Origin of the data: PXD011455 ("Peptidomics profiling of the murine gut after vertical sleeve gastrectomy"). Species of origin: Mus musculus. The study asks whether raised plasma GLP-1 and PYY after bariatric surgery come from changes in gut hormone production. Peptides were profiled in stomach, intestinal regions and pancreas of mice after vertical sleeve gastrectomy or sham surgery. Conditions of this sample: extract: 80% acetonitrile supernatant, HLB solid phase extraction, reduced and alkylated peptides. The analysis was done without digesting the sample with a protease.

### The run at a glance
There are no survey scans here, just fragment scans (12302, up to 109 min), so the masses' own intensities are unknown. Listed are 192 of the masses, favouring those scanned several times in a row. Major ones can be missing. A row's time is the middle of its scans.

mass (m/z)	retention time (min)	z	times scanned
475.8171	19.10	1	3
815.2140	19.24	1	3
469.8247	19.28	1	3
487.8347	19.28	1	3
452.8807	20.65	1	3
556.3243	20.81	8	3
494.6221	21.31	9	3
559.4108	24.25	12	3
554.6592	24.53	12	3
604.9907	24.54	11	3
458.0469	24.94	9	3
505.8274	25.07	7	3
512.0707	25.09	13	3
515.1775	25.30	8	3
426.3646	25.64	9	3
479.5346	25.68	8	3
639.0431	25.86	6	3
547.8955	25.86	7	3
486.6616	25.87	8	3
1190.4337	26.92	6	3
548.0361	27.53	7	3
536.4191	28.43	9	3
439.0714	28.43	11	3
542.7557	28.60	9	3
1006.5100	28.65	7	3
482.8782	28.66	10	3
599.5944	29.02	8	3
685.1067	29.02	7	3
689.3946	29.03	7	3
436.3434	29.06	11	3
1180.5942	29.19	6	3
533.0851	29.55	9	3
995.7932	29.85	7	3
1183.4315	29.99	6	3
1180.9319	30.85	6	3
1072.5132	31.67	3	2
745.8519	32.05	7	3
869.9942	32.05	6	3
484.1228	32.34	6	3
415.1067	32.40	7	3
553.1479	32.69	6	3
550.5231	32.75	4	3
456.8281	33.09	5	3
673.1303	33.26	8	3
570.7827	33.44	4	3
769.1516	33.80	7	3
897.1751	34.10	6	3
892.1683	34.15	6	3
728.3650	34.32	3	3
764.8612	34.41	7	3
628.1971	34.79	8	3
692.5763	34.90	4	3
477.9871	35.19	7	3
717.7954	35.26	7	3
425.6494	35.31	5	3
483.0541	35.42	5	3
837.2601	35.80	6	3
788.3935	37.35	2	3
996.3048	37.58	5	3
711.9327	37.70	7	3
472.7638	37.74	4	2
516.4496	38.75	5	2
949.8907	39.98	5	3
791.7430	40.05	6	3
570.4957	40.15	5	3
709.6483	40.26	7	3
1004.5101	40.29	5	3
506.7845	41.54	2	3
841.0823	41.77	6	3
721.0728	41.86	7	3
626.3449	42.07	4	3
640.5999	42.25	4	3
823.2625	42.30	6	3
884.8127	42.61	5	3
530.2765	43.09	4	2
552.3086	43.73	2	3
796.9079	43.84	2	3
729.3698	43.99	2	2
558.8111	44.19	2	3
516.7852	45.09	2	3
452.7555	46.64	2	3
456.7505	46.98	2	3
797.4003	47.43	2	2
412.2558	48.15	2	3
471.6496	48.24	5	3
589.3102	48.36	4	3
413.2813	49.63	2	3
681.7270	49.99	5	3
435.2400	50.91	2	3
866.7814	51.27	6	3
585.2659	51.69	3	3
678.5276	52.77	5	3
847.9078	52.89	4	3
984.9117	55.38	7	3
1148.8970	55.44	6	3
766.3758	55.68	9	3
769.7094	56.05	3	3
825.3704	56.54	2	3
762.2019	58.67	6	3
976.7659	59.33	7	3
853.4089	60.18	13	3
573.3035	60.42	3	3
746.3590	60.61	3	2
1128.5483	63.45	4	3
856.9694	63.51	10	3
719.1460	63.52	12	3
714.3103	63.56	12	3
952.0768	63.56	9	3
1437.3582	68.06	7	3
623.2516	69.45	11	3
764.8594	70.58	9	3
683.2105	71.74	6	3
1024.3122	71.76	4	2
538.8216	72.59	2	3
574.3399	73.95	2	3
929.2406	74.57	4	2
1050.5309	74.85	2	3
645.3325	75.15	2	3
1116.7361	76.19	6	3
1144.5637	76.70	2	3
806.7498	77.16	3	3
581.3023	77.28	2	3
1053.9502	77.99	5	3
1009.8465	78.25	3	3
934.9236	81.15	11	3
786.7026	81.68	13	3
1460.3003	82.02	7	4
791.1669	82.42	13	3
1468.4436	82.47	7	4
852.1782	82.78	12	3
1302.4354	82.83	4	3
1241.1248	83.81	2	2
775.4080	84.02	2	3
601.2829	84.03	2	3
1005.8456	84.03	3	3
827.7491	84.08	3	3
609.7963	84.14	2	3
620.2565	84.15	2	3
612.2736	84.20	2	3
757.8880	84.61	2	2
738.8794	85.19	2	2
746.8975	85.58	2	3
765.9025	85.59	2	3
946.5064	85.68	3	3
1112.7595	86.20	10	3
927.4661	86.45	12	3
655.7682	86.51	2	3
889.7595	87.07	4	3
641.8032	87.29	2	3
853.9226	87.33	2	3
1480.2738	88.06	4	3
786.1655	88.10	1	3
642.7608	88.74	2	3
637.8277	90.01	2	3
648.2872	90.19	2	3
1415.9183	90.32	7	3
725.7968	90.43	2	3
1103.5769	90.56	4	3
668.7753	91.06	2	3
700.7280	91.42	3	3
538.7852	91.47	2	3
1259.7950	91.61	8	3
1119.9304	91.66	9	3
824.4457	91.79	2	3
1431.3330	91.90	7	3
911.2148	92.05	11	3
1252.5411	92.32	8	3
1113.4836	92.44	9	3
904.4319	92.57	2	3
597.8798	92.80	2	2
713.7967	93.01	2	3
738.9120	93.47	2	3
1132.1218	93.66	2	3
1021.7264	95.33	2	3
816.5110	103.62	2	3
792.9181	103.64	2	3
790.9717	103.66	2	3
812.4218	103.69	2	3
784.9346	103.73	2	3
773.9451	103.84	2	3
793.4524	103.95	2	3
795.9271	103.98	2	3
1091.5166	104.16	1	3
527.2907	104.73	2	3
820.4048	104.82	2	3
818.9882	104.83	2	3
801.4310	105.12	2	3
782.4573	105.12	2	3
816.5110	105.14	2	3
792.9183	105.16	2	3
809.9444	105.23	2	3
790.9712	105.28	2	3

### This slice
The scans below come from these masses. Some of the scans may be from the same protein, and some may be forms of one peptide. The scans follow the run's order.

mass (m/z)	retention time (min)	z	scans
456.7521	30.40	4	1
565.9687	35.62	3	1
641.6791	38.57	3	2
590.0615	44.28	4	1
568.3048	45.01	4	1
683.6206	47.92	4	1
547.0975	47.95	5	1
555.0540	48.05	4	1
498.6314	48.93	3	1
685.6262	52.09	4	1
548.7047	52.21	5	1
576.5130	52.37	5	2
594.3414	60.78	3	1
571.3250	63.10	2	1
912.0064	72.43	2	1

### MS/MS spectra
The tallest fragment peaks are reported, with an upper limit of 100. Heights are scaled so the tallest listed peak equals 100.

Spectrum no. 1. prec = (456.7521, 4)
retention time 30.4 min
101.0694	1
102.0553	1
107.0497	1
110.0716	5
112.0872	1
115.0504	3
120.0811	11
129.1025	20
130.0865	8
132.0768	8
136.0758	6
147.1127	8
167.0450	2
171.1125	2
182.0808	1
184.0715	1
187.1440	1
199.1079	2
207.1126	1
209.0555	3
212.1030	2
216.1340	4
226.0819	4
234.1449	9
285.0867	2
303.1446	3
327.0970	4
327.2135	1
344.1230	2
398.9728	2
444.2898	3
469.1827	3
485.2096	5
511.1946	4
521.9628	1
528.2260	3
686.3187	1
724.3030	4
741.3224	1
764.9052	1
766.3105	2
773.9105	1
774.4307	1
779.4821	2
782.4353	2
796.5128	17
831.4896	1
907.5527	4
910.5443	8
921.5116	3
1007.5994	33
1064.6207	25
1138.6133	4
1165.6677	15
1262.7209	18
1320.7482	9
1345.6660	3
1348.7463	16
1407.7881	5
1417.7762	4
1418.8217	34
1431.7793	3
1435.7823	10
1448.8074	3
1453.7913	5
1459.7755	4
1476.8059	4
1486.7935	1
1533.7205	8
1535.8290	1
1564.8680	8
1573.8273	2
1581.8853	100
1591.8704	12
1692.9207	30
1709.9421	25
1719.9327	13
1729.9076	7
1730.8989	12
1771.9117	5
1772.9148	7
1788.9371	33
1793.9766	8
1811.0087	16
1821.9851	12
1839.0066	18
Candidate sequences:
1) NQYRPTGPNPRVPLSK [near certain]
Protein: Myeloperoxidase (Mpo, P11247)
Peak labels: 1581.8853 -> y14 | 1418.8217 -> y13 | 1007.5994 -> y9 | 1692.9207 -> y15-17 | 1064.6207 -> y10 | 1709.9421 -> y15 | 129.1025 -> y1-18 | 1262.7209 -> y12 | 1165.6677 -> y11 | 234.1449 -> y2 | 147.1127 -> y1 | 130.0865 -> y1-17 | 910.5443 -> y8 | 1564.8680 -> y14-17 | 136.0758 -> Y immonium | 216.1340 -> y2-18 | 226.0819 -> b2-17 | 199.1079 -> internal-PT | 212.1030 -> internal-PN | 779.4821 -> y7-17 | 782.4353 -> y14-18^2+ | 1573.8273 -> b14-17 | 171.1125 -> internal-PT-28 | 101.0694 -> Q immonium | 112.0872 -> R-17 immonium

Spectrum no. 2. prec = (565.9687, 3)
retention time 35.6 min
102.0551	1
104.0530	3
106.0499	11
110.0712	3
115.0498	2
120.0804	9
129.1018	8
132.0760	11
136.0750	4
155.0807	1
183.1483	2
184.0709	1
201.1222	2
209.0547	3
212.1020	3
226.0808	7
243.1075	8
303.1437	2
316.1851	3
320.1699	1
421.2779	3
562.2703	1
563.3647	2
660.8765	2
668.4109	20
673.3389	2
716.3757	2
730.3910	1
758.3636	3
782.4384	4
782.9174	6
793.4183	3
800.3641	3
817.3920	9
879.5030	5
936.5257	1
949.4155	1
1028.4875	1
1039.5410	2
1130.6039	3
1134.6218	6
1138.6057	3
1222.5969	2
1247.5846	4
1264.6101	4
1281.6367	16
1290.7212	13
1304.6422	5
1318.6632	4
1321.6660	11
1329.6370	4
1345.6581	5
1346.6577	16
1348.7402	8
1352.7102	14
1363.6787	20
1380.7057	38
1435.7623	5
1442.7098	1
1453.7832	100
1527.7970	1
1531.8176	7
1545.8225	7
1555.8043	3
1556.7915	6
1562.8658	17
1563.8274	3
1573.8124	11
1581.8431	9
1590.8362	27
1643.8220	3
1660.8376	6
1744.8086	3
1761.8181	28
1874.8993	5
Against scan 1, this peptide measures about 128.10 Da lighter. Moved by the same mass: scan 1's y2 to 106.0499 (y1 here), y9 to 879.5030 (y8 here), y10 to 936.5257 (y9 here), y12 to 1134.6218 (y11 here), y13 to 1290.7212 (y12 here).
Candidate sequences:
1) NQYRPTGPNPRVPLS [near certain]
Protein: Myeloperoxidase (Mpo, P11247)
Peak labels: 1453.7832 -> y13 | 1380.7057 -> b12 | 1590.8362 -> b14 | 668.4109 -> y6 | 1363.6787 -> b12-17 | 1281.6367 -> b11 | 1352.7102 -> a12 | 1290.7212 -> y12 | 106.0499 -> y1 | 1573.8124 -> b14-17 | 817.3920 -> b7 | 1581.8431 -> y14 | 243.1075 -> b2 | 226.0808 -> b2-17 | 782.9174 -> y14-17^2+ | 1134.6218 -> y11 | 1435.7623 -> y13-18 | 879.5030 -> y8 | 1264.6101 -> b11-17 | 136.0750 -> Y immonium | 1563.8274 -> y14-18 | 800.3641 -> b7-17 | 316.1851 -> y3 | 212.1020 -> internal-PN | 201.1222 -> y2-18 | 563.3647 -> internal-PRVPL | 936.5257 -> y9 | 562.2703 -> b4 | 1028.4875 -> b9 | 320.1699 -> internal-YR | 155.0807 -> internal-GP

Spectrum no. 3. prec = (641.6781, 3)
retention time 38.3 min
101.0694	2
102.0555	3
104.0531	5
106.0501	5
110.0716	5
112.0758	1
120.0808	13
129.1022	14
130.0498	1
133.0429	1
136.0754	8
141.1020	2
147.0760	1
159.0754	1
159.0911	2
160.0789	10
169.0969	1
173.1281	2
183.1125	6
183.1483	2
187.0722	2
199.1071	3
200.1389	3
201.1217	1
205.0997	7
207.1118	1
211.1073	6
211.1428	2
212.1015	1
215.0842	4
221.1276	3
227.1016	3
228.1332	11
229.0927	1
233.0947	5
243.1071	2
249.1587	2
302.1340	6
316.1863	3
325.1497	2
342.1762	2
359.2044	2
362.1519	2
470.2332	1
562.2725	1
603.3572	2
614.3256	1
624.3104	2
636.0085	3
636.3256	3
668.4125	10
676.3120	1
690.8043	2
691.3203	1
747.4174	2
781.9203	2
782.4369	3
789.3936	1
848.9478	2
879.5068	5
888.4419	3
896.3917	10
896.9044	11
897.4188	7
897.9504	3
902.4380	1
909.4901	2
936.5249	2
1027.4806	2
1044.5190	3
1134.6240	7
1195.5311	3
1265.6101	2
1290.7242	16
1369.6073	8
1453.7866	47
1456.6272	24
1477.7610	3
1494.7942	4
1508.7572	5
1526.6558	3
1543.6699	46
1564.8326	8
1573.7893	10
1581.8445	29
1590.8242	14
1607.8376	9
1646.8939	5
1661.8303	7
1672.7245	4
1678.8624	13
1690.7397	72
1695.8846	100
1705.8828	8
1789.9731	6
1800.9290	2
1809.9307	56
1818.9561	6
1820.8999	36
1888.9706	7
Relative to scan 2, this peptide measures about 227.13 Da heavier. The peaks in common include that scan's y3, y6, y8, y9, y11, y12, y13 and y14. Shifted by that mass: that scan's b2 to 470.2332 (b4 here), b4 to 789.3936 (b6 here), b7 to 1044.5190 (b9 here), b11 to 1508.7572 (b13 here), b12 to 1607.8376 (b14 here).
Candidate sequences:
1) LNNQYRPTGPNPRVPLS [near certain]
Protein: Myeloperoxidase (Mpo, P11247)
Peak labels: 1695.8846 -> y15 | 1809.9307 -> y16 | 1453.7866 -> y13 | 1581.8445 -> y14 | 1290.7242 -> y12 | 1590.8242 -> b14-17 | 1678.8624 -> y15-17 | 228.1332 -> b2 | 668.4125 -> y6 | 1607.8376 -> b14 | 136.0754 -> Y immonium | 1564.8326 -> y14-17 | 1134.6240 -> y11 | 211.1073 -> b2-17 | 879.5068 -> y8 | 106.0501 -> y1 | 1508.7572 -> b13 | 200.1389 -> a2 | 1044.5190 -> b9 | 316.1863 -> y3 | 199.1071 -> internal-PT | 1800.9290 -> b16-17 | 325.1497 -> b3-17 | 909.4901 -> b16^2+ | 211.1428 -> internal-PL | 342.1762 -> b3 | 183.1483 -> internal-PL-28 | 243.1071 -> internal-NQ | 936.5249 -> y9 | 101.0694 -> Q immonium | 470.2332 -> b4 | 789.3936 -> b6 | 159.0754 -> internal-TG | 201.1217 -> y2-18 | 229.0927 -> internal-NN | 562.2725 -> internal-NQYR | 212.1015 -> internal-PN

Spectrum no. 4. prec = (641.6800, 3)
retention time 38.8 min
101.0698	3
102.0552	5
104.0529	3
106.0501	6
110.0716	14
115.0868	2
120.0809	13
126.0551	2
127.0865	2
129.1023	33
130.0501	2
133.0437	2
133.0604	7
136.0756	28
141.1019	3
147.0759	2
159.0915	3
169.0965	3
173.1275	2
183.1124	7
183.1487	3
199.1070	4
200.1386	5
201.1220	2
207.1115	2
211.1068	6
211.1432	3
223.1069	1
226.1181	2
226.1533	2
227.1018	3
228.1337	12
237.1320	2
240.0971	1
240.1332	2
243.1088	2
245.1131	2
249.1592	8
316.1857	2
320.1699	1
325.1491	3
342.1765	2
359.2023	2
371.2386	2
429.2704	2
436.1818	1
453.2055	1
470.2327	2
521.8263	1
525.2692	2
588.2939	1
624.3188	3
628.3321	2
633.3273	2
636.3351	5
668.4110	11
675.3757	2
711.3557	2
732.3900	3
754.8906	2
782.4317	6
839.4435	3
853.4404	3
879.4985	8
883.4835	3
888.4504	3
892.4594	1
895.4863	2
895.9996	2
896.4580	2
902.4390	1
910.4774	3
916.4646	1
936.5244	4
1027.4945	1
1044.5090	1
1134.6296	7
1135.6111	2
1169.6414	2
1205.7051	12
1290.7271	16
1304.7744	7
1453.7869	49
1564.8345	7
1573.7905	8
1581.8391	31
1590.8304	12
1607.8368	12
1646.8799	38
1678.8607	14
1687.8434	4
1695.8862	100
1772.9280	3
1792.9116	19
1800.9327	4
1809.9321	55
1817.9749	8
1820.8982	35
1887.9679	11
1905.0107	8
The same precursor as scan 3. Recurring here: scan 3's y8, y9, y11, y12, y13, y14, y15 and y16.
Candidate sequences:
1) LNNQYRPTGPNPRVPLS [near certain]
Protein: Myeloperoxidase (Mpo, P11247)
Peak labels: 1695.8862 -> y15 | 1809.9321 -> y16 | 1453.7869 -> y13 | 1581.8391 -> y14 | 136.0756 -> Y immonium | 1792.9116 -> y16-17 | 1290.7271 -> y12 | 1678.8607 -> y15-17 | 228.1337 -> b2 | 1607.8368 -> b14 | 668.4110 -> y6 | 1817.9749 -> b16 | 879.4985 -> y8 | 1564.8345 -> y14-17 | 1134.6296 -> y11 | 211.1068 -> b2-17 | 106.0501 -> y1 | 200.1386 -> a2 | 936.5244 -> y9 | 1800.9327 -> b16-17 | 199.1070 -> internal-PT | 183.1487 -> internal-PL-28 | 101.0698 -> Q immonium | 211.1432 -> internal-PL | 839.4435 -> y15-18^2+ | 325.1491 -> b3-17 | 754.8906 -> b13^2+ | 342.1765 -> b3 | 316.1857 -> y3 | 201.1220 -> y2-18 | 243.1088 -> internal-NQ | 470.2327 -> b4 | 896.4580 -> y16-18^2+ | 1044.5090 -> b9 | 320.1699 -> internal-YR | 1027.4945 -> b9-17 | 453.2055 -> b4-17

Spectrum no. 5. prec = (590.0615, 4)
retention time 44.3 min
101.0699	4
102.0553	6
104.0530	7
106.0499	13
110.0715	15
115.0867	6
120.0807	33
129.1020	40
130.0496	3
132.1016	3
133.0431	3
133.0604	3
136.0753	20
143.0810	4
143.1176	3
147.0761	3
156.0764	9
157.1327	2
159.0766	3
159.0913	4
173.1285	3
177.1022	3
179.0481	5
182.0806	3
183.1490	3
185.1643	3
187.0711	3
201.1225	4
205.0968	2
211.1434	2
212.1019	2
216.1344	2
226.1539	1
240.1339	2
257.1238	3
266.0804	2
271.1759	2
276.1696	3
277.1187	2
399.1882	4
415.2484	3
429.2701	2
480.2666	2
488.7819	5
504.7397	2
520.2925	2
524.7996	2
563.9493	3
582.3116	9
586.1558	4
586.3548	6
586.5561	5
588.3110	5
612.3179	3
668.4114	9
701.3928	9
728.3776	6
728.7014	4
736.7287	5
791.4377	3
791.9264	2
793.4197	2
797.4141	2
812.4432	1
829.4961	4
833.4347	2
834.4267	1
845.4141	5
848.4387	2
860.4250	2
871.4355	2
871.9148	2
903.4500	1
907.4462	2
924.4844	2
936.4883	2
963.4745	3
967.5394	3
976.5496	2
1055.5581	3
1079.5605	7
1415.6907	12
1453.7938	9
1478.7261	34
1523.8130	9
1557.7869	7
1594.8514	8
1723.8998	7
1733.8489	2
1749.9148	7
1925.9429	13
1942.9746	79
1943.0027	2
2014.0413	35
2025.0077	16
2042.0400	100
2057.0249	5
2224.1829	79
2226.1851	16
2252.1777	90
Relative to scan 4, the neutral mass is about 434.20 Da heavier. Shared peaks include scan 4's y1, y6 and y13. Moved by the same mass: that scan's b9 to 1478.7261 (b12 here), b14 to 2042.0400 (b17 here), b16 to 2252.1777 (b19 here).
Candidate sequences:
1) MFRLNNQYRPTGPNPRVPLS [near certain]
Protein: Myeloperoxidase (Mpo, P11247)
Peak labels: 2042.0400 -> b17 | 2252.1777 -> b19 | 1942.9746 -> b16 | 2224.1829 -> a19 | 2014.0413 -> a17 | 1478.7261 -> b12 | 120.0807 -> F immonium | 136.0753 -> Y immonium | 2226.1851 -> y19 | 2025.0077 -> b17-17 | 1925.9429 -> b16-17 | 106.0499 -> y1 | 668.4114 -> y6 | 1453.7938 -> y13 | 104.0530 -> M immonium | 1557.7869 -> b13-18 | 845.4141 -> b14^2+ | 101.0699 -> Q immonium | 201.1225 -> y2-18 | 563.9493 -> b14^3+ | 415.2484 -> y4 | 791.4377 -> y14^2+ | 963.4745 -> b16-17^2+ | 183.1490 -> internal-PL-28 | 612.3179 -> b9^2+ | 159.0766 -> internal-TG | 211.1434 -> internal-PL | 212.1019 -> internal-PN | 848.4387 -> y15^2+

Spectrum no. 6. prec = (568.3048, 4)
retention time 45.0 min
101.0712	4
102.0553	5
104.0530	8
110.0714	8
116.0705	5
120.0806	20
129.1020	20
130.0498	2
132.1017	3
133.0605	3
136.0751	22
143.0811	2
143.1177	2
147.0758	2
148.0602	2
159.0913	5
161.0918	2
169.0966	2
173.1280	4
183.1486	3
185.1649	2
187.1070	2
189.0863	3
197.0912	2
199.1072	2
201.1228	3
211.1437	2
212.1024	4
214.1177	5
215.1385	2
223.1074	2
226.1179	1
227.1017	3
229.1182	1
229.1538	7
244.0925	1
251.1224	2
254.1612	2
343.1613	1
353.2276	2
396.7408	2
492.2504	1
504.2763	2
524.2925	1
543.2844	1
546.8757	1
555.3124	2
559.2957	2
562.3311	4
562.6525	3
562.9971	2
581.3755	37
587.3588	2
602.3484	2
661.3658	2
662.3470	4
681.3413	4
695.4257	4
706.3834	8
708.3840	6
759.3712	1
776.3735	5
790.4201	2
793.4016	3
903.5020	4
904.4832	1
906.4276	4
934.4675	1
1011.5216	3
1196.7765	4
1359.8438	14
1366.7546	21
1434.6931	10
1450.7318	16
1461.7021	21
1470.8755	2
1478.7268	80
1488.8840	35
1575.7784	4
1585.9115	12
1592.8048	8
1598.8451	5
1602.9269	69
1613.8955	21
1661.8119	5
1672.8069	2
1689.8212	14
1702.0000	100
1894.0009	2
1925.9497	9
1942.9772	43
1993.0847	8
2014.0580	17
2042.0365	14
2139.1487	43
Compared with scan 5, the neutral mass is about 87.03 Da lighter. Recurring here: that scan's b12, b16 and b17. Moved by the same mass: scan 5's y6 to 581.3755 (y5 here), y13 to 1366.7546 (y12 here), y19 to 2139.1487 (y18 here).
Candidate sequences:
1) MFRLNNQYRPTGPNPRVPL [near certain]
Protein: Myeloperoxidase (Mpo, P11247)
Peak labels: 1478.7268 -> b12 | 2139.1487 -> y18 | 1942.9772 -> b16 | 581.3755 -> y5 | 136.0751 -> Y immonium | 1461.7021 -> b12-17 | 1366.7546 -> y12 | 120.0806 -> F immonium | 2014.0580 -> a17 | 1450.7318 -> a12 | 1689.8212 -> b14 | 2042.0365 -> b17 | 1925.9497 -> b16-17 | 104.0530 -> M immonium | 229.1538 -> y2 | 1575.7784 -> b13 | 101.0712 -> Q immonium | 212.1024 -> internal-PN | 662.3470 -> b5 | 132.1017 -> y1 | 251.1224 -> a2 | 602.3484 -> y11^2+ | 353.2276 -> internal-PRV | 199.1072 -> internal-PT | 1672.8069 -> b14-17 | 396.7408 -> y7^2+ | 254.1612 -> internal-RP | 211.1437 -> y2-18

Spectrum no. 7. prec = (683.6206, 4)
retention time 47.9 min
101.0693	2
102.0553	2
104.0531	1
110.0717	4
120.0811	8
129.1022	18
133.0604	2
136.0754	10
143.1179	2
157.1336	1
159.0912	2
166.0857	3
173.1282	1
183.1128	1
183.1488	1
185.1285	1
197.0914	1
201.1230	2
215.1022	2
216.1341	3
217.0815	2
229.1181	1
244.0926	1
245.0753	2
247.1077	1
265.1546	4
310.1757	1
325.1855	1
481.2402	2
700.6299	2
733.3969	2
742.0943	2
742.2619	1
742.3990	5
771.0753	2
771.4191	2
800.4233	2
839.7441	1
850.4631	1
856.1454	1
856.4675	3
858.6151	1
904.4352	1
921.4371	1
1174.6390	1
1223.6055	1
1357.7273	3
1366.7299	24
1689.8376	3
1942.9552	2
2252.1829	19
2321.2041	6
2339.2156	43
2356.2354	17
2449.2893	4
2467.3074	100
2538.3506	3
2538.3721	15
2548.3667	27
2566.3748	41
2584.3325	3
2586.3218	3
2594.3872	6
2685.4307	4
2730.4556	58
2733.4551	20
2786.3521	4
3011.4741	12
Candidate sequences:
1) MFRLNNQYRPTGPNPRVPLSKVF [very likely]
Protein: Myeloperoxidase (Mpo, P11247)
Peak labels: 2467.3074 -> b21 | 2339.2156 -> b20 | 2566.3748 -> b22 | 2548.3667 -> b22-18 | 2252.1829 -> b19 | 2538.3721 -> a22 | 136.0754 -> Y immonium | 120.0811 -> F immonium | 2321.2041 -> b20-18 | 265.1546 -> y2 | 2449.2893 -> b21-18 | 166.0857 -> y1 | 216.1341 -> internal-SK | 1689.8376 -> b14 | 201.1230 -> internal-LS | 101.0693 -> Q immonium | 1223.6055 -> b9 | 173.1282 -> internal-LS-28 | 104.0531 -> M immonium | 904.4352 -> b7 | 183.1128 -> internal-LS-18

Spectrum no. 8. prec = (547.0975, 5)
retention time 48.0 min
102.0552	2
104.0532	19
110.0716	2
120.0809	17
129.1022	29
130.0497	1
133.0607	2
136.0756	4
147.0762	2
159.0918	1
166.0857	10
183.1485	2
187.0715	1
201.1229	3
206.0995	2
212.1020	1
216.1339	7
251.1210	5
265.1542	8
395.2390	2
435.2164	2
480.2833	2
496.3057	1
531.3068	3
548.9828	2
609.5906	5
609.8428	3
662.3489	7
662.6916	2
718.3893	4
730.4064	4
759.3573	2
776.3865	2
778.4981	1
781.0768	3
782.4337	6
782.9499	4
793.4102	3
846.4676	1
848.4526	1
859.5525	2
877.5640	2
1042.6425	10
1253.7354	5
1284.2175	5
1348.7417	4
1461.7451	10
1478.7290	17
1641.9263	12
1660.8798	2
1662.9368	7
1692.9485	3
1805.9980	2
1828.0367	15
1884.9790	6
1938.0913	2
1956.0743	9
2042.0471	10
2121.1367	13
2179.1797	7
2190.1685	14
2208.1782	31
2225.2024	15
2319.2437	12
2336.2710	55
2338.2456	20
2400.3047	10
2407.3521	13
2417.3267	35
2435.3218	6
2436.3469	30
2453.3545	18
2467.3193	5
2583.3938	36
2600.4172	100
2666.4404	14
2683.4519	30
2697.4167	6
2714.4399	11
Same neutral mass as scan 7, at another charge and at about the same time. The peaks in common include scan 7's b21, y1 and y2.
Candidate sequences:
1) MFRLNNQYRPTGPNPRVPLSKVF [near certain]
Protein: Myeloperoxidase (Mpo, P11247)
Peak labels: 2600.4172 -> y22 | 2583.3938 -> y22-17 | 2436.3469 -> y21-17 | 104.0532 -> M immonium | 2453.3545 -> y21 | 120.0809 -> F immonium | 1478.7290 -> b12 | 1828.0367 -> y16 | 1042.6425 -> y9 | 2042.0471 -> b17 | 166.0857 -> y1 | 1956.0743 -> y17 | 265.1542 -> y2 | 216.1339 -> internal-SK | 662.3489 -> b5 | 2435.3218 -> y21-18 | 251.1210 -> a2 | 2467.3193 -> b21 | 1253.7354 -> y11 | 136.0756 -> Y immonium | 201.1229 -> internal-LS | 531.3068 -> internal-FRLN | 776.3865 -> b6 | 480.2833 -> y4 | 759.3573 -> b6-17 | 435.2164 -> b3 | 212.1020 -> internal-PN

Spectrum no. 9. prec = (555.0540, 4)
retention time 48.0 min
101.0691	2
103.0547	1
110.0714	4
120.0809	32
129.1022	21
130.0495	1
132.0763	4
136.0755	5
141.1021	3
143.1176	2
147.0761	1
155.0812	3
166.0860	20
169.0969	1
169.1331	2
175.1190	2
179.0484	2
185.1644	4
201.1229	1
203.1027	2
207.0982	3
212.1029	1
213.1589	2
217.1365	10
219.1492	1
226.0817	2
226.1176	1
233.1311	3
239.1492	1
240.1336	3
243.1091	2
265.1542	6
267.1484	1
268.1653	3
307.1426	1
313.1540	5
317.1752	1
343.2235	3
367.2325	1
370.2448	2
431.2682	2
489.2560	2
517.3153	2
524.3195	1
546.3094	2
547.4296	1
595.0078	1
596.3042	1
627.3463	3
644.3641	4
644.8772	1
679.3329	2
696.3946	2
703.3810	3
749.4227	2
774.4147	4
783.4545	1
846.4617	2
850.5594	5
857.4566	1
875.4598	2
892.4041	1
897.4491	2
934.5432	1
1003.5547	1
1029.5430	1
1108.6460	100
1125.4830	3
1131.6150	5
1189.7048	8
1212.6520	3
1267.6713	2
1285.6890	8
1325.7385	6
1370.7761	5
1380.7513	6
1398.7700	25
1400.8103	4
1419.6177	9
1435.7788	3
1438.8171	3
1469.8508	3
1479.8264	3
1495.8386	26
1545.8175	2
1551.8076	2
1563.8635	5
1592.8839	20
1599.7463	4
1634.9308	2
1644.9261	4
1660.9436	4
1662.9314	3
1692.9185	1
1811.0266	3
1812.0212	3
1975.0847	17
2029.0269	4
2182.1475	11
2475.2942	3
Against scan 1, the neutral mass is about 393.21 Da heavier. Moved by the same mass: that scan's y2 to 627.3463 (y5 here), y9 to 1400.8103 (y12 here), y13 to 1812.0212 (y16 here), y14 to 1975.0847 (y17 here).
Candidate sequences:
1) NQYRPTGPNPRVPLSKVFF [very likely]
Protein: Myeloperoxidase (Mpo, P11247)
Peak labels: 120.0809 -> F immonium | 166.0860 -> y1 | 1975.0847 -> y17 | 1189.7048 -> y10 | 136.0755 -> Y immonium | 313.1540 -> y2 | 1400.8103 -> y12 | 1812.0212 -> y16 | 627.3463 -> y5 | 226.0817 -> b2-17 | 101.0691 -> Q immonium | 243.1091 -> b2

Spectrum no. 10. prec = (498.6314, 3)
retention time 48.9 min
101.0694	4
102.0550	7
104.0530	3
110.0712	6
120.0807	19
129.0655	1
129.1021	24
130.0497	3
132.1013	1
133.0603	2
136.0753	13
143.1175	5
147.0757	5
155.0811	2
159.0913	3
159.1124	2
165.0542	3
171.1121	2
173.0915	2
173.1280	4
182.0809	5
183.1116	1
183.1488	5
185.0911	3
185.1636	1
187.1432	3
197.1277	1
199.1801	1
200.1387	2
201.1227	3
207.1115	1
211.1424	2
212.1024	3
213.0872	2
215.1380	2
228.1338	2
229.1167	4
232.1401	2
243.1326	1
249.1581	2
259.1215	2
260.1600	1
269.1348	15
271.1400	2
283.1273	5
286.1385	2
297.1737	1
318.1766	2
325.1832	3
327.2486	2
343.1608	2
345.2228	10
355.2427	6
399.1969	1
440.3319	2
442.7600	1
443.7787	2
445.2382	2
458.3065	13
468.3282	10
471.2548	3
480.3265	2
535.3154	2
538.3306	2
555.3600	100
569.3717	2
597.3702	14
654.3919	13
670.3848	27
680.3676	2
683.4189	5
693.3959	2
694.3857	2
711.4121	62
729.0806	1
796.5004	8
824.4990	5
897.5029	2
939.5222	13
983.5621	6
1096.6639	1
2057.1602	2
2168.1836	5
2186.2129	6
Candidate sequences:
1) RVVLEGGIDPILRG [near certain]
Protein: Myeloperoxidase (Mpo, P11247)
Peak labels: 555.3600 -> y5 | 711.4121 -> b7 | 670.3848 -> y6 | 120.0807 -> b2-17^2+ | 597.3702 -> b5 | 654.3919 -> b6 | 458.3065 -> y4 | 939.5222 -> b9 | 345.2228 -> y3 | 468.3282 -> b4 | 796.5004 -> a8 | 102.0550 -> E immonium | 355.2427 -> b3 | 683.4189 -> a7 | 143.1175 -> internal-GI-28 | 183.1488 -> internal-PI-28 | 824.4990 -> b8 | 229.1167 -> internal-ID | 185.0911 -> internal-DP-28 | 201.1227 -> internal-ID-28 | 215.1380 -> internal-LE-28 | 211.1424 -> internal-PI | 228.1338 -> internal-GGI | 171.1121 -> internal-GI | 897.5029 -> y9 | 693.3959 -> b7-18 | 538.3306 -> y5-17 | 213.0872 -> internal-DP | 232.1401 -> y2 | 480.3265 -> internal-PILR | 569.3717 -> a5 | 694.3857 -> b7-17 | 286.1385 -> internal-GID | 343.1608 -> internal-GGID | 440.3319 -> a4 | 327.2486 -> a3 | 243.1326 -> internal-LE

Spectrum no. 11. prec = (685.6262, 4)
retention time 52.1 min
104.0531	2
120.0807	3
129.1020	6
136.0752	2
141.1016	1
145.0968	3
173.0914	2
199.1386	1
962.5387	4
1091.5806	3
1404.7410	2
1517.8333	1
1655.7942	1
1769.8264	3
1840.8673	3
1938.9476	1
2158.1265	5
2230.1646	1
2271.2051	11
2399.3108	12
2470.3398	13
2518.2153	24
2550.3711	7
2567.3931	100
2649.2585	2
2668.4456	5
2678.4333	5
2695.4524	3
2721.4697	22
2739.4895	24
Candidate sequences:
1) ATPAKLNRQNQIVVDEIRERLFE [very likely]
Protein: Myeloperoxidase (Mpo, P11247)
Peak labels: 2567.3931 -> y21 | 2739.4895 -> precursor | 2470.3398 -> y20 | 2399.3108 -> y19 | 2271.2051 -> y18 | 2550.3711 -> y21-17 | 2158.1265 -> y17 | 2668.4456 -> y22 | 962.5387 -> y7 | 1091.5806 -> y8 | 120.0807 -> F immonium | 145.0968 -> a2 | 173.0914 -> b2 | 1404.7410 -> y11 | 1517.8333 -> y12

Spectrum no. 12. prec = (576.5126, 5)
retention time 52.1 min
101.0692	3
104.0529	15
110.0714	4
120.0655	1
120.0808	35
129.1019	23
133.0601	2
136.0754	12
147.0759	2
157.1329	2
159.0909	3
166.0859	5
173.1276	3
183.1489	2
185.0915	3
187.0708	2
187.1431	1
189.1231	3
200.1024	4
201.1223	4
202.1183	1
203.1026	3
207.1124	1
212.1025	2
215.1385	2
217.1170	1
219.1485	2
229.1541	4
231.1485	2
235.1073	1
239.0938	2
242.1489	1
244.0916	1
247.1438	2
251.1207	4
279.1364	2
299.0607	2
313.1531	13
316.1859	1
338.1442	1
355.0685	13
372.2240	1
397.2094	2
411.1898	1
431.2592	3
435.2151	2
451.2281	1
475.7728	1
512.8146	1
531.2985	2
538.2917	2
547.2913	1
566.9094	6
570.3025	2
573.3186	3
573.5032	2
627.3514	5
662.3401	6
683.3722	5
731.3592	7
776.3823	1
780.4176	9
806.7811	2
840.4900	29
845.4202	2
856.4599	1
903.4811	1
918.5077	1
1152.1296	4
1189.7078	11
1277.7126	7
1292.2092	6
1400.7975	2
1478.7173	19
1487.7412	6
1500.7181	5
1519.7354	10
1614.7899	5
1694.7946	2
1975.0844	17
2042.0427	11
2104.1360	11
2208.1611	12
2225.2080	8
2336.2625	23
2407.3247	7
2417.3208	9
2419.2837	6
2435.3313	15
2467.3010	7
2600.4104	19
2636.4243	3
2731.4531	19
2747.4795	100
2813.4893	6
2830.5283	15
Relative to scan 8, the neutral mass is about 147.08 Da heavier. Recurring here: that scan's b3, b5, b6, b12, b17, b21 and y1. Moved by the same mass: that scan's y4 to 627.3514 (y5 here), y9 to 1189.7078 (y10 here), y11 to 1400.7975 (y12 here), y16 to 1975.0844 (y17 here), y21 to 2600.4104 (y22 here).
Candidate sequences:
1) MFRLNNQYRPTGPNPRVPLSKVFF [near certain]
Protein: Myeloperoxidase (Mpo, P11247)
Peak labels: 2747.4795 -> y23 | 120.0808 -> F immonium | 1478.7173 -> b12 | 2600.4104 -> y22 | 1975.0844 -> y17 | 104.0529 -> M immonium | 313.1531 -> y2 | 136.0754 -> Y immonium | 1189.7078 -> y10 | 2042.0427 -> b17 | 2467.3010 -> b21 | 731.3592 -> b12-17^2+ | 662.3401 -> b5 | 627.3514 -> y5 | 166.0859 -> y1 | 251.1207 -> a2 | 201.1223 -> internal-LS | 101.0692 -> Q immonium | 173.1276 -> internal-LS-28 | 212.1025 -> internal-PN | 219.1485 -> internal-VF-28 | 247.1438 -> internal-VF | 435.2151 -> b3 | 1400.7975 -> y12 | 845.4202 -> b14^2+ | 531.2985 -> internal-FRLN | 776.3823 -> b6

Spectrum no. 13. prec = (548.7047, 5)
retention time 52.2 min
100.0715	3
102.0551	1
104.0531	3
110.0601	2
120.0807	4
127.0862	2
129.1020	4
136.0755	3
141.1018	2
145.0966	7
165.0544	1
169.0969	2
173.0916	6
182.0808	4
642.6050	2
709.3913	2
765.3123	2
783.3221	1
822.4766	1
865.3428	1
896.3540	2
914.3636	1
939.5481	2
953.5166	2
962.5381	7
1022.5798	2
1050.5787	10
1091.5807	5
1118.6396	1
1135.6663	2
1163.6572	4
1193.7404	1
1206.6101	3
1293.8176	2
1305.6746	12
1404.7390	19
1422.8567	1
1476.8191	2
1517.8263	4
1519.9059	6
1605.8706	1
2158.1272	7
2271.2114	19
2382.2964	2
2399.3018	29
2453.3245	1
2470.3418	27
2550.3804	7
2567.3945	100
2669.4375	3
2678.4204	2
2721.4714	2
The same neutral mass as scan 11, in a different charge state and at about the same time. Shared peaks include scan 11's y8, y11, y12, y17, y18, y19, y20 and y21.
Candidate sequences:
1) ATPAKLNRQNQIVVDEIRERLFE [near certain]
Protein: Myeloperoxidase (Mpo, P11247)
Peak labels: 2567.3945 -> y21 | 2399.3018 -> y19 | 2470.3418 -> y20 | 2271.2114 -> y18 | 1404.7390 -> y11 | 1305.6746 -> y10 | 2550.3804 -> y21-17 | 2158.1272 -> y17 | 962.5381 -> y7 | 145.0966 -> a2 | 173.0916 -> b2 | 1091.5807 -> y8 | 120.0807 -> F immonium | 1517.8263 -> y12 | 1206.6101 -> y9 | 2382.2964 -> y19-17 | 141.1018 -> internal-PA-28 | 709.3913 -> b13-17^2+ | 169.0969 -> internal-PA | 2453.3245 -> y20-17 | 102.0551 -> E immonium

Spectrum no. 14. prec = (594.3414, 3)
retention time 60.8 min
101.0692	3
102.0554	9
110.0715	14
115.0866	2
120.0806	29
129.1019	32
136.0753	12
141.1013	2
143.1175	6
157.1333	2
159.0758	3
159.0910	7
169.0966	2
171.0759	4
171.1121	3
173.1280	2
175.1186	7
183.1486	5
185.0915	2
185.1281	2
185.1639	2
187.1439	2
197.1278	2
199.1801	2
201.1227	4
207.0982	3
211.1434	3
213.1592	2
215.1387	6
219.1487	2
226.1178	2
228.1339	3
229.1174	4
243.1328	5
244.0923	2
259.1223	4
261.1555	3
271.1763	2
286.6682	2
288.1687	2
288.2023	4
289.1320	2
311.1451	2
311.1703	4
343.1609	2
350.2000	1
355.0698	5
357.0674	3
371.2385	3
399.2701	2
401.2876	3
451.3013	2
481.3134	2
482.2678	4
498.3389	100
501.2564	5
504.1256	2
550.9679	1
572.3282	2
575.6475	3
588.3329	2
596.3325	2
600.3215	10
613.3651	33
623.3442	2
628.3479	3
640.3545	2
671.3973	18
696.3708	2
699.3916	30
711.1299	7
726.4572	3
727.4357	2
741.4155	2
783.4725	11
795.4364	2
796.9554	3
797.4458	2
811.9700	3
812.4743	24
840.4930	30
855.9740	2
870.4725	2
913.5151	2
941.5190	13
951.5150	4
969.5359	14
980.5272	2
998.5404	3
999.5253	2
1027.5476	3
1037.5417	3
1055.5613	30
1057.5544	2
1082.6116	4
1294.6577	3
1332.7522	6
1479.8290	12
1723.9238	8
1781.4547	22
Candidate sequences:
1) ASWRVVLEGGIDPILR [near certain]
Protein: Myeloperoxidase (Mpo, P11247)
Peak labels: 498.3389 -> y4 | 613.3651 -> y5 | 840.4930 -> y8 | 699.3916 -> b6 | 1055.5613 -> b10 | 812.4743 -> b7 | 671.3973 -> a6 | 969.5359 -> y9 | 941.5190 -> b8 | 783.4725 -> y7 | 600.3215 -> b5 | 102.0554 -> E immonium | 159.0910 -> W immonium | 175.1186 -> y1 | 143.1175 -> internal-GI-28 | 215.1387 -> internal-LE-28 | 243.1328 -> internal-LE | 501.2564 -> b4 | 183.1486 -> internal-PI-28 | 1082.6116 -> y10 | 229.1174 -> internal-ID | 288.2023 -> y2 | 951.5150 -> y9-18 | 201.1227 -> internal-ID-28 | 998.5404 -> b9 | 211.1434 -> internal-PI | 811.9700 -> y14^2+ | 159.0758 -> b2 | 171.1121 -> internal-GI | 401.2876 -> y3 | 228.1339 -> internal-GGI | 1037.5417 -> b10-18 | 980.5272 -> b9-18 | 185.1639 -> internal-VL-28 | 588.3329 -> precursor-18^3+ | 572.3282 -> a5 | 244.0923 -> internal-EGG | 213.1592 -> internal-VL | 343.1609 -> internal-GGID | 271.1763 -> y2-17 | 481.3134 -> y4-17 | 350.2000 -> b6^2+

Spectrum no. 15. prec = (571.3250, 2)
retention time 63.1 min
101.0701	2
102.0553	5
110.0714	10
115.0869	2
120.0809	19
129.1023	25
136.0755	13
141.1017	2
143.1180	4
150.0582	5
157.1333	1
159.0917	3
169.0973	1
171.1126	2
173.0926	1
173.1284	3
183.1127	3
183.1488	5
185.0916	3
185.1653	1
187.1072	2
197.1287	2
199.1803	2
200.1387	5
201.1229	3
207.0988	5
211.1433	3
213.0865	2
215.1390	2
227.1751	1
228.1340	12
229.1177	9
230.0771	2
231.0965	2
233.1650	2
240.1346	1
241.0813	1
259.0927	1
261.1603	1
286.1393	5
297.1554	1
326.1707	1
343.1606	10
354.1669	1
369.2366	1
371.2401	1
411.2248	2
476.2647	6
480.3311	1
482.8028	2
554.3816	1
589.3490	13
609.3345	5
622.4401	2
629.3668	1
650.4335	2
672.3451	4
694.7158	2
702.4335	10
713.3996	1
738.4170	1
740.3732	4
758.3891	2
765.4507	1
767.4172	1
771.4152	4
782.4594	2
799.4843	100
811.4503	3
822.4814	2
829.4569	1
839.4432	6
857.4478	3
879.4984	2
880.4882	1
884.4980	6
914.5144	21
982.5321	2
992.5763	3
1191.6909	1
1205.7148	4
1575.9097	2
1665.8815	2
Candidate sequences:
1) GGIDPILRGLM [near certain]
Protein: Myeloperoxidase (Mpo, P11247) (or a close relative)
Peak labels: 799.4843 -> y7 | 914.5144 -> y8 | 589.3490 -> y5 | 228.1340 -> b3 | 702.4335 -> y6 | 343.1606 -> b4 | 229.1177 -> internal-ID | 476.2647 -> y4 | 183.1488 -> internal-PI-28 | 150.0582 -> y1 | 286.1393 -> internal-GID | 200.1387 -> a3 | 143.1180 -> internal-GI-28 | 211.1433 -> internal-PI | 201.1229 -> internal-ID-28 | 185.0916 -> internal-DP-28 | 650.4335 -> internal-PILRGL | 171.1126 -> internal-GI | 782.4594 -> y7-17 | 199.1803 -> internal-IL-28 | 879.4984 -> b9 | 822.4814 -> b8 | 213.0865 -> internal-DP | 326.1707 -> internal-IDP | 480.3311 -> internal-PILR | 227.1751 -> internal-IL

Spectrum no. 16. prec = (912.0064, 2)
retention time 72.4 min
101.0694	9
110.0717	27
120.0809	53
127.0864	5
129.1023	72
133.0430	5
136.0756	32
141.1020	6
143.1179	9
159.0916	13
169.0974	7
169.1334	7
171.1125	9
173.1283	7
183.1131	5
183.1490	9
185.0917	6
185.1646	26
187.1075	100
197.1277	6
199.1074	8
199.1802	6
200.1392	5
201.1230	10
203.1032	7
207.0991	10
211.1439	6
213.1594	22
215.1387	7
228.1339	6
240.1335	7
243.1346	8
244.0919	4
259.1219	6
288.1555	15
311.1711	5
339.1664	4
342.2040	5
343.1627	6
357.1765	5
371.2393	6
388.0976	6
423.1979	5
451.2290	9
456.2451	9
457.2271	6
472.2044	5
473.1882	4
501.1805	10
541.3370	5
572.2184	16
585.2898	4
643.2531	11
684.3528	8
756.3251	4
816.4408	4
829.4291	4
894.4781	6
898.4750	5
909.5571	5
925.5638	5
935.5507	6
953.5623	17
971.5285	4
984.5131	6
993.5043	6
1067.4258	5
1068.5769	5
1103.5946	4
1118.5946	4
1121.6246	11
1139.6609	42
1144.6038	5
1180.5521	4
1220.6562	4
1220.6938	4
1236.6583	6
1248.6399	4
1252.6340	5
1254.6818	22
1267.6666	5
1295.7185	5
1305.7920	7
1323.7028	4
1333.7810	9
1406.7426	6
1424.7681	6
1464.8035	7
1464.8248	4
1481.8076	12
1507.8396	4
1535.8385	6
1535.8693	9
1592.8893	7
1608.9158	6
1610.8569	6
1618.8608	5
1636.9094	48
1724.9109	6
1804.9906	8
Candidate sequences:
1) VLEGGIDPILRGLMATPA [near certain]
Protein: Myeloperoxidase (Mpo, P11247)
Peak labels: 187.1075 -> y2 | 1636.9094 -> b16 | 1139.6609 -> y11 | 185.1646 -> a2 | 1254.6818 -> y12 | 213.1594 -> b2 | 288.1555 -> y3 | 1481.8076 -> y15 | 1333.7810 -> b13 | 456.2451 -> b5 | 1535.8693 -> b15 | 684.3528 -> b7 | 1305.7920 -> a13 | 1464.8035 -> y15-17 | 169.0974 -> y2-18 | 228.1339 -> internal-GGI | 343.1627 -> internal-GGID | 1608.9158 -> a16 | 1610.8569 -> y16 | 357.1765 -> internal-LEGG | 342.2040 -> b3 | 1220.6938 -> b12 | 244.0919 -> internal-EGG | 1464.8248 -> b14 | 816.4408 -> y8

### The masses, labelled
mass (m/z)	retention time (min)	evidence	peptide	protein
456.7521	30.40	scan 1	NQYRPTGPNPRVPLSK	Mpo
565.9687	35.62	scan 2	NQYRPTGPNPRVPLS	Mpo
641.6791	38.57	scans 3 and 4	LNNQYRPTGPNPRVPLS	Mpo
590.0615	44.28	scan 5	MFRLNNQYRPTGPNPRVPLS	Mpo
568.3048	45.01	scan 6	MFRLNNQYRPTGPNPRVPL	Mpo
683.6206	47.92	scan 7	MFRLNNQYRPTGPNPRVPLSKVF	Mpo
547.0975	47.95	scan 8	MFRLNNQYRPTGPNPRVPLSKVF	Mpo
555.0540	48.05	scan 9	NQYRPTGPNPRVPLSKVFF	Mpo
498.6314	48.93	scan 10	RVVLEGGIDPILRG	Mpo
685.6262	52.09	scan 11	ATPAKLNRQNQIVVDEIRERLFE	Mpo
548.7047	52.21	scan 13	ATPAKLNRQNQIVVDEIRERLFE	Mpo
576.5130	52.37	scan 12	MFRLNNQYRPTGPNPRVPLSKVFF	Mpo
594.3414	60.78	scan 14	ASWRVVLEGGIDPILR	Mpo
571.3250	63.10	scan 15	GGIDPILRGLM	Mpo (or a close relative)
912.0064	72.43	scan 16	VLEGGIDPILRGLMATPA	Mpo

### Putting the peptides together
- Scans 1, 2, 3, 4, 5, 6, 7, 8, 9, 10, 11, 12, 13, 14, 15 and 16: 13 peptides of Myeloperoxidase (Mpo, P11247). These scans cover residues 483-548 of its 718 residues. 1 of the peptides could also come from a close relative.